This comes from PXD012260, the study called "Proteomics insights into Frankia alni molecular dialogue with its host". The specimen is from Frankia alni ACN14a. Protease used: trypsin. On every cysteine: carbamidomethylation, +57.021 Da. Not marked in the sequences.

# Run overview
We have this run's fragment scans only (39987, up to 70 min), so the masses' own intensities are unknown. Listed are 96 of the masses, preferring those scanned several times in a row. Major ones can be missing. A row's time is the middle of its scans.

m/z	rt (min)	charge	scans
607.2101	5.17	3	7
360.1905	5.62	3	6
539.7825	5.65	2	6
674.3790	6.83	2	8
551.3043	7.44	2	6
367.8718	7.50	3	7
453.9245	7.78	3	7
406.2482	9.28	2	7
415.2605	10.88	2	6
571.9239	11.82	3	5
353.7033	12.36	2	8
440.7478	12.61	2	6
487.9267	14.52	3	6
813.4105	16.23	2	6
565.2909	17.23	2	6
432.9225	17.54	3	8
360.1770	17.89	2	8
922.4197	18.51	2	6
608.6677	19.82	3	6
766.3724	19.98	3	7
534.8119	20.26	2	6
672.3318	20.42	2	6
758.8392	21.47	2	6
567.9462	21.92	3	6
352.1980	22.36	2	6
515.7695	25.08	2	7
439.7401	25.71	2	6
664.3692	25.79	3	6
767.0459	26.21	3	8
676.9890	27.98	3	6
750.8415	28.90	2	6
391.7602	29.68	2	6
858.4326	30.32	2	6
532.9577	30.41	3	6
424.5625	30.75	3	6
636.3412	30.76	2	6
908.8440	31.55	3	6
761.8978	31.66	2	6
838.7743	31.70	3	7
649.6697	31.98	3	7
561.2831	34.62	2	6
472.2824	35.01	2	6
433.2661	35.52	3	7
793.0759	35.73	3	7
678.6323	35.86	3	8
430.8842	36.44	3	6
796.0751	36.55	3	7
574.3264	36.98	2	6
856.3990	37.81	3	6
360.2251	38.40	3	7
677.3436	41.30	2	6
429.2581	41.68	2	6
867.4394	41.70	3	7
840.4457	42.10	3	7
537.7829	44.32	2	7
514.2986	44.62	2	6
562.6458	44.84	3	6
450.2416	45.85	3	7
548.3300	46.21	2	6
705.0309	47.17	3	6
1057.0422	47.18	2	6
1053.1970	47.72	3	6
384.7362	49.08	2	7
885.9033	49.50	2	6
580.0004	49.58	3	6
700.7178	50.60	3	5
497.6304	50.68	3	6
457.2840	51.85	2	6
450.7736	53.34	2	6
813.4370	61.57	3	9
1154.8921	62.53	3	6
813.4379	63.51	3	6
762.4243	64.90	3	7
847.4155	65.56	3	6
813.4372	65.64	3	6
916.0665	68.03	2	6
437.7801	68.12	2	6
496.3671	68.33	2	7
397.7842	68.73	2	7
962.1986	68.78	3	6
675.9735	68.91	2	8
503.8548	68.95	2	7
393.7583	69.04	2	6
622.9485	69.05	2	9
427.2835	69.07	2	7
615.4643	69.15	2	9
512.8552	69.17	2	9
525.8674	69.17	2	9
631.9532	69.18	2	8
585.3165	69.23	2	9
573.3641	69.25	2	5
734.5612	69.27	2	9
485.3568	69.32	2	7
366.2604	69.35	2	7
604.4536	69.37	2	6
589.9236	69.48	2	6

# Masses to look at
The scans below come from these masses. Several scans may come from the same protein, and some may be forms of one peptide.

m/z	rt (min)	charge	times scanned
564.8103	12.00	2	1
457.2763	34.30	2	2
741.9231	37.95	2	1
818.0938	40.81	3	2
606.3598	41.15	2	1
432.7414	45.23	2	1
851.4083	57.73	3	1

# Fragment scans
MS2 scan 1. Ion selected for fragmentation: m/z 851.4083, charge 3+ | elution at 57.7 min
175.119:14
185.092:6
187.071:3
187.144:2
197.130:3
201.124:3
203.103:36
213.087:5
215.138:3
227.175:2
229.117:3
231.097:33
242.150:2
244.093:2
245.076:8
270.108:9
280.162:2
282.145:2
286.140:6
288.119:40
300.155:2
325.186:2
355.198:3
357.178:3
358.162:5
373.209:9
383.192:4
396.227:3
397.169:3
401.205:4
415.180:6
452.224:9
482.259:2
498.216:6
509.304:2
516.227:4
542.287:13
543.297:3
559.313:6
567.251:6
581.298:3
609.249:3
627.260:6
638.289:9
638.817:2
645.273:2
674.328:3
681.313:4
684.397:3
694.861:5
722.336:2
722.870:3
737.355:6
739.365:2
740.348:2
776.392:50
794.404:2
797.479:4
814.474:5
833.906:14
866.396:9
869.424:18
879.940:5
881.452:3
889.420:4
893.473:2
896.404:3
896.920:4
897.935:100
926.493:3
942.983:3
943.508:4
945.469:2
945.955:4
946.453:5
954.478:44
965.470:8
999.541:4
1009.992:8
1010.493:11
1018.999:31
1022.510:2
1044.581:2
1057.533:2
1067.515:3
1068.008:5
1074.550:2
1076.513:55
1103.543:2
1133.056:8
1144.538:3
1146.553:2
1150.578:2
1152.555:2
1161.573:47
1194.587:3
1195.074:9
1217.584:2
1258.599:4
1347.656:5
Peptide: TEGLDELGADYLNSMEAAIPMRR [99%]
Fragment ions:
- 897.935: y16++
- 1076.513: y19++
- 776.392: y13++
- 954.478: y17++
- 288.119: b3
- 203.103: a2
- 231.097: b2
- 1018.999: y18++
- 869.424: y15++
- 175.119: y1
- 833.906: y14++
- 542.287: y4-NH3
- 1010.493: y18-NH3++
- 373.209: a4
- 270.108: b3-H2O
- 1133.056: y20++
- 245.076: internal-DE
- 1009.992: y18-H2O++
- 559.313: y4
- 415.180: internal-EGLD
- 627.260: b6-H2O
- 286.140: internal-GLD
- 498.216: b5-H2O
- 946.453: y17-NH3++ M+1
- 358.162: internal-LDE
- 1068.008: y19-NH3++
- 694.861: y12++
- 213.087: b2-H2O
- 814.474: y7
- 943.508: y8
- 516.227: b5
- 945.955: y17-NH3++
- 889.420: y16-NH3++
- 1258.599: y11-NH3
- 401.205: b4
- 383.192: b4-H2O
- 229.117: internal-LD
- 581.298: y10++
- 187.071: internal-EG
- 1067.515: y19-H2O++
- 926.493: y8-NH3
- 357.178: internal-LGAD
- 201.124: internal-LD-CO
- 242.150: internal-LGA
- 1152.555: y21-H2O++
- 645.273: b6
- 1057.533: y9-NH3
- 1074.550: y9
- 1217.584: y22-NH3++
- 282.145: internal-EGL-H2O
- 945.469: y17-H2O++
- 740.348: b7-H2O
- 280.162: y4++
- 300.155: internal-EGL
- 244.093: internal-GAD

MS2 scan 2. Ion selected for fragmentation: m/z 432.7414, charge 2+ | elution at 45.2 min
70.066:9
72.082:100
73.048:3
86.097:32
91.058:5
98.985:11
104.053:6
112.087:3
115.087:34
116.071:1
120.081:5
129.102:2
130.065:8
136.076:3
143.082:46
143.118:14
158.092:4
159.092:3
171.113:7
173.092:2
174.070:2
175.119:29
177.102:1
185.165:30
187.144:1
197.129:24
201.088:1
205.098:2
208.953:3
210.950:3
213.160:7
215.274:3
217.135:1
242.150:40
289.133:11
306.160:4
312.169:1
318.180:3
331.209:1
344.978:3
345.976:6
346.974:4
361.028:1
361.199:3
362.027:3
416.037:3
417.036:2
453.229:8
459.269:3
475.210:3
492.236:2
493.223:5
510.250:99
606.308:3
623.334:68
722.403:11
Peptide: AAVLGFMR [99%]
Fragment ions:
- 72.082: imm(V)
- 510.250: y4
- 623.334: y5
- 143.082: b2
- 242.150: b3
- 115.087: a2
- 86.097: imm(L/I)
- 185.165: internal-VL-CO
- 175.119: y1
- 143.118: internal-AV-CO
- 722.403: y6
- 289.133: y2-NH3
- 453.229: y3
- 213.160: internal-VL
- 171.113: internal-AV
- 104.053: imm(M)
- 120.081: imm(F)
- 493.223: y4-NH3
- 158.092: y1-NH3
- 306.160: y2
- 112.087: imm(R-NH3)
- 318.180: internal-LGF
- 606.308: y5-NH3
- 205.098: internal-GF
- 492.236: y4-H2O
- 312.169: y5++
- 177.102: internal-GF-CO

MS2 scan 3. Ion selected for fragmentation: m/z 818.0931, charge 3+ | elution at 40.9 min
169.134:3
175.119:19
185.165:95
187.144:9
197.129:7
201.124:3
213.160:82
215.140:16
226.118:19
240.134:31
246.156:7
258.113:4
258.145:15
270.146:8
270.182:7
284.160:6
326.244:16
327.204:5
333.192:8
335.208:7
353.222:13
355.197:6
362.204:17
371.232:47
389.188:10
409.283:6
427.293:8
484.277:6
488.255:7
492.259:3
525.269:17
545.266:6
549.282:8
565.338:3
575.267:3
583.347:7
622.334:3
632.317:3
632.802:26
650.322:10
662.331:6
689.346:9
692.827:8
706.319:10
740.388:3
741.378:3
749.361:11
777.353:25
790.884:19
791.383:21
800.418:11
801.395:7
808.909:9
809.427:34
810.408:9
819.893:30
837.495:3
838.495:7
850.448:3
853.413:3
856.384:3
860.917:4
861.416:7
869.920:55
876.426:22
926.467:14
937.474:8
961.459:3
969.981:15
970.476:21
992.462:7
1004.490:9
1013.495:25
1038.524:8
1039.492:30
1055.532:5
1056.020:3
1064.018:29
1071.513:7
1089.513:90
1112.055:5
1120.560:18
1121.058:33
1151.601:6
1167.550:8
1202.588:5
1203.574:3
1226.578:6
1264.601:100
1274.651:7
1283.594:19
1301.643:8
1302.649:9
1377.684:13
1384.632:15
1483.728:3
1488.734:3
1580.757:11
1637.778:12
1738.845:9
Peptide: VILTSSITGPVTGHPGWSHYGASK [99%]
Fragment ions:
- 185.165: a2
- 1089.513: y10
- 213.160: b2
- 869.920: y17++
- 1121.058: y22++ M+1
- 1064.018: y21++
- 1013.495: y20++
- 791.383: y15++ M+1
- 970.476: y19++ M+1
- 790.884: y15++
- 1283.594: y12
- 1120.560: y22++
- 362.204: y4
- 525.269: y5
- 326.244: b3
- 215.140: internal-LT
- 1384.632: y13
- 969.981: y19++
- 926.467: y18++
- 1637.778: y16
- 749.361: y7
- 1580.757: y15
- 1738.845: y17
- 1004.490: y20-H2O++
- 187.144: internal-LT-CO
- 692.827: y13++
- 427.293: b4
- 583.347: b6-H2O
- 197.129: internal-PV
- 992.462: y9
- 861.416: y17-NH3++
- 1071.513: y10-H2O
- 545.266: y10++
- 409.283: b4-H2O
- 1226.578: y11
- 355.197: internal-TGPV
- 662.331: y6
- 1112.055: y22-NH3++
- 860.917: y17-H2O++
- 961.459: y19-NH3++
- 201.124: internal-SI
- 169.134: internal-PV-CO
- 1483.728: y14
- 492.259: internal-PVTGH
Further peaks fit a co-eluting peptide: EKLPQYVAAMEEAR, 2+, precursor 817.91. Ions: y1 175.119, y2 246.156, b2 258.145, b3 371.232, y6 706.319, y7 777.353, y8 876.426, y9 1039.492, y10 1167.550, y11 1264.601, y12 1377.684

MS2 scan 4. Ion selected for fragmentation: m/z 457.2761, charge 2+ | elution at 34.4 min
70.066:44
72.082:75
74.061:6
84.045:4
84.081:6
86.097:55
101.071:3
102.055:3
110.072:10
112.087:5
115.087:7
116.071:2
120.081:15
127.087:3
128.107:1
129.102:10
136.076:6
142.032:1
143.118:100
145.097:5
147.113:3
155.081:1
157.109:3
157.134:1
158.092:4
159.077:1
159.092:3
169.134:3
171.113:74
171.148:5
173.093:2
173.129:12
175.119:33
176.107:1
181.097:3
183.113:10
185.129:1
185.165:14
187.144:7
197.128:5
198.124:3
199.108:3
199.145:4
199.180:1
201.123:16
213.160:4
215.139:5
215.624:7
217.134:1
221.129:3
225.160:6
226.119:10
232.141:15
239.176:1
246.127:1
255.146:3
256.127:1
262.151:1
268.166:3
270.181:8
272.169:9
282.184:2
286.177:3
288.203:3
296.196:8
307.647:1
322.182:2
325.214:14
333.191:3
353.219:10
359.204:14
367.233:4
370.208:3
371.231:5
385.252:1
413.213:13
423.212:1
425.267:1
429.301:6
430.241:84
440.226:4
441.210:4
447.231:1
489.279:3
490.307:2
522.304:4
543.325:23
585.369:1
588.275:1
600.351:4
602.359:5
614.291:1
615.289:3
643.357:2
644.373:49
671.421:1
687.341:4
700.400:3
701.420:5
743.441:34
Peptide: AVVTLPGTR [99%]
Fragment ions:
- 143.118: a2
- 430.241: y4
- 72.082: imm(V)
- 171.113: b2
- 86.097: imm(L/I)
- 644.373: y6
- 70.066: imm(P)
- 743.441: y7
- 175.119: y1
- 543.325: y5
- 201.123: internal-VT
- 413.213: y4-NH3
- 173.129: internal-VT-CO
- 183.113: internal-VT-H2O
- 353.219: b4-H2O
- 272.169: y5++
- 270.181: b3
- 215.624: y4++
- 187.144: internal-TL-CO
- 74.061: imm(T)
- 171.148: internal-VV-CO
- 215.139: internal-TL
- 112.087: imm(R-NH3)
- 197.128: internal-TL-H2O
- 371.231: b4
- 199.145: internal-VV
- 158.092: y1-NH3
- 333.191: y3
- 157.109: y1-H2O
- 127.087: internal-PG-CO
- 268.166: internal-LPG
- 159.077: internal-GT
- 155.081: internal-PG
- 256.127: internal-PGT

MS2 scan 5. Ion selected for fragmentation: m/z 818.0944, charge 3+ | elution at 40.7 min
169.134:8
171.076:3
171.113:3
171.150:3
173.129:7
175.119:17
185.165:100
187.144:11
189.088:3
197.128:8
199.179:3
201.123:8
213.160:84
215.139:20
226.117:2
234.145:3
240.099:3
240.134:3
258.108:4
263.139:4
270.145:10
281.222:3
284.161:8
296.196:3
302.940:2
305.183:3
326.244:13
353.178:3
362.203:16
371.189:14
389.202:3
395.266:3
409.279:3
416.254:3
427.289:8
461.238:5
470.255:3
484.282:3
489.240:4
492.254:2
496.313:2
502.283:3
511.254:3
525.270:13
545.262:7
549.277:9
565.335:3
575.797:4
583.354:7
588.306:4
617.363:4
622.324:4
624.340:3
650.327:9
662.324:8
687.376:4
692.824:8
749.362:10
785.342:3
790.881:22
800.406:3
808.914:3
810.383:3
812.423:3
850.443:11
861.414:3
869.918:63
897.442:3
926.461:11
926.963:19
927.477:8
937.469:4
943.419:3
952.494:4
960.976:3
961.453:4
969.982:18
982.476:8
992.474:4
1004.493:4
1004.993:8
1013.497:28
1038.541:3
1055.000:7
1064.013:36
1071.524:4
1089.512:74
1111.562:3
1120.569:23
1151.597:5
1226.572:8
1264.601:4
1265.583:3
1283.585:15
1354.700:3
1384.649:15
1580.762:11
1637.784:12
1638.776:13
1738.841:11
The same precursor as scan 3 and at about the same time. Shared peaks include scan 3's y16, y17, y17++, y18++, y19++, y20++, y21++ and y22++.
Peptide: VILTSSITGPVTGHPGWSHYGASK [99%]
Fragment ions:
- 185.165: a2
- 213.160: b2
- 1089.512: y10
- 869.918: y17++
- 1064.013: y21++
- 1013.497: y20++
- 1120.569: y22++
- 790.881: y15++
- 215.139: internal-LT
- 926.963: y18++ M+1
- 969.982: y19++
- 362.203: y4
- 1283.585: y12
- 1384.649: y13
- 525.270: y5
- 326.244: b3
- 1638.776: y16 M+1
- 1637.784: y16
- 1580.762: y15
- 926.461: y18++
- 187.144: internal-LT-CO
- 1738.841: y17
- 749.362: y7
- 1226.572: y11
- 197.128: internal-PV
- 169.134: internal-PV-CO
- 662.324: y6
- 1004.993: y20-NH3++
- 692.824: y13++
- 201.123: internal-SI
- 427.289: b4
- 1055.000: y21-H2O++
- 545.262: y10++
- 173.129: internal-SI-CO
- 583.354: b6-H2O
- 263.139: y5++
- 1004.493: y20-H2O++
- 961.453: y19-NH3++
- 992.474: y9
- 861.414: y17-NH3++
- 1111.562: y22-H2O++
- 810.383: y16-H2O++
- 1265.583: y12-H2O
- 234.145: y2
- 960.976: y19-H2O++
- 409.279: b4-H2O
- 189.088: internal-TS
- 812.423: precursor-NH3+++
- 389.202: internal-LTSS
- 171.076: internal-TS-H2O
- 305.183: y3
- 496.313: b5-H2O
- 492.254: internal-PVTGH

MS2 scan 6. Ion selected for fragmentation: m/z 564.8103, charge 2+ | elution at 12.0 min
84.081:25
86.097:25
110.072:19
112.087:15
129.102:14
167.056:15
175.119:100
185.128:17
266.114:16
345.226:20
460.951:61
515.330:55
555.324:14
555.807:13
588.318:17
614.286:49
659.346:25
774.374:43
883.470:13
Peptide: VARDGDAVVAR [75%]
Fragment ions:
- 175.119: y1
- 515.330: y5
- 614.286: b6
- 345.226: y3
- 112.087: imm(R-NH3)
- 555.807: precursor-H2O++
- 883.470: b9

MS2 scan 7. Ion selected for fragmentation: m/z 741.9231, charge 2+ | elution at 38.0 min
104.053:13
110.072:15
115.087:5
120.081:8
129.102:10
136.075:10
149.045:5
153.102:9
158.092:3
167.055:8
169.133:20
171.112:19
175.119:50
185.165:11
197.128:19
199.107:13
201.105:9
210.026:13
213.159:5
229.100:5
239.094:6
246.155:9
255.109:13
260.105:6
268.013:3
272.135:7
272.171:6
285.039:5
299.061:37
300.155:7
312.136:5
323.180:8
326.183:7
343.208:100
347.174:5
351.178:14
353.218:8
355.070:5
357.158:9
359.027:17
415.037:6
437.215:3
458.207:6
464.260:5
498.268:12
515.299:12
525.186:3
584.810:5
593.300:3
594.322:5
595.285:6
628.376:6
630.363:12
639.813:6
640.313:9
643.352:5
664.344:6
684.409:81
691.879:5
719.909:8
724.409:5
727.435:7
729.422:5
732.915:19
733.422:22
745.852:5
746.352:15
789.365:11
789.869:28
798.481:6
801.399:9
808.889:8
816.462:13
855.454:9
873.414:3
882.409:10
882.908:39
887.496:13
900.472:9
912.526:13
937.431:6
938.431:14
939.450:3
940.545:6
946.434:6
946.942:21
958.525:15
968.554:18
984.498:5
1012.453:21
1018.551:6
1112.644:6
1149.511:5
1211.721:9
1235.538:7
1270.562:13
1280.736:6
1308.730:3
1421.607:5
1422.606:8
Peptide: DRVTVNAVLPGSVR [99%]
Fragment ions:
- 343.208: a3
- 684.409: y13++
- 175.119: y1
- 733.422: precursor-H2O++ M+1
- 732.915: precursor-H2O++
- 968.554: b9
- 255.109: b2-NH3
- 912.526: y9
- 498.268: y5-NH3
- 515.299: y5
- 1211.721: y12
- 272.135: b2
- 727.435: y7
- 1112.644: y11
- 798.481: y8
- 1280.736: a13
- 628.376: y6
- 158.092: y1-NH3
- 1308.730: b13

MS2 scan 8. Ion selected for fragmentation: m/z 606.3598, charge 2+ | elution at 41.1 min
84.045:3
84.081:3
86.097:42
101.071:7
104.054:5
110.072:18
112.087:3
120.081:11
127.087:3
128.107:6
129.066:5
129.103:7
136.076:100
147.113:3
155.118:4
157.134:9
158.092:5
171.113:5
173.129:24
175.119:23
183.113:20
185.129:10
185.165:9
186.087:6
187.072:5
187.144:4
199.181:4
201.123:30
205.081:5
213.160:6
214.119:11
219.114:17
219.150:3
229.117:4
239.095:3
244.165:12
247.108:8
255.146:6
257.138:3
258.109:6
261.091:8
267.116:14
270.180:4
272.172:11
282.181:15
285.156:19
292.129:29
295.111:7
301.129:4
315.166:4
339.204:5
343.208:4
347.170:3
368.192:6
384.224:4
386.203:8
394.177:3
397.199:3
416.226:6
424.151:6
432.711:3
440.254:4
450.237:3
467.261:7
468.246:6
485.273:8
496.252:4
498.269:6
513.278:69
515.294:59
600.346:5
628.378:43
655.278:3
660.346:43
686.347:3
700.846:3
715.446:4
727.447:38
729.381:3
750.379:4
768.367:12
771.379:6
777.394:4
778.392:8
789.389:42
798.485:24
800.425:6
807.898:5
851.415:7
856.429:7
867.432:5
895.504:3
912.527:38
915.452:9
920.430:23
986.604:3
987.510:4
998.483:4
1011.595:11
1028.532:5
Compared with scan 7, the neutral mass is about 271.13 Da lighter. Recurring here: that scan's y1, y5, y6, y7, y8 and y9.
Peptide: VTVNAVLPGSVR [99%]
Fragment ions:
- 515.294: y5
- 628.378: y6
- 86.097: imm(L/I)
- 912.527: y9
- 727.447: y7
- 201.123: b2
- 798.485: y8
- 173.129: a2
- 175.119: y1
- 183.113: b2-H2O
- 285.156: internal-VNA
- 282.181: b3-H2O
- 1011.595: y10
- 386.203: internal-TVNA
- 485.273: b5
- 467.261: b5-H2O
- 468.246: b5-NH3
- 498.269: y5-NH3
- 158.092: y1-NH3
- 315.166: internal-TVN
- 343.208: y3-H2O
- 384.224: internal-VNAV
- 112.087: imm(R-NH3)
- 895.504: y9-NH3
Further peaks fit a co-eluting peptide: LALDAENTPLR, 2+, precursor 606.83. Ions: b2 185.129, y5 600.346, y7 800.425, y8 915.452, y9 1028.532

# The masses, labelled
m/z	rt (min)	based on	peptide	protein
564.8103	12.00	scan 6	VARDGDAVVAR (uncertain)	dapE, if the peptide is right
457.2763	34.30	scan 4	AVVTLPGTR	dapE
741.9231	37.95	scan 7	DRVTVNAVLPGSVR	fabG
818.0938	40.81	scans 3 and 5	VILTSSITGPVTGHPGWSHYGASK	fabG
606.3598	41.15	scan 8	VTVNAVLPGSVR	fabG
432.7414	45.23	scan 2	AAVLGFMR	fabG
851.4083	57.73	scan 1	TEGLDELGADYLNSMEAAIPMRR	fabG

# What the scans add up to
- Scans 1, 2, 3, 5, 7 and 8: 5 peptides of 3-ketoacyl-CoA reductase (fabG, Q0REB9). These scans cover residues 152-183 and 192-228 of its 273 residues.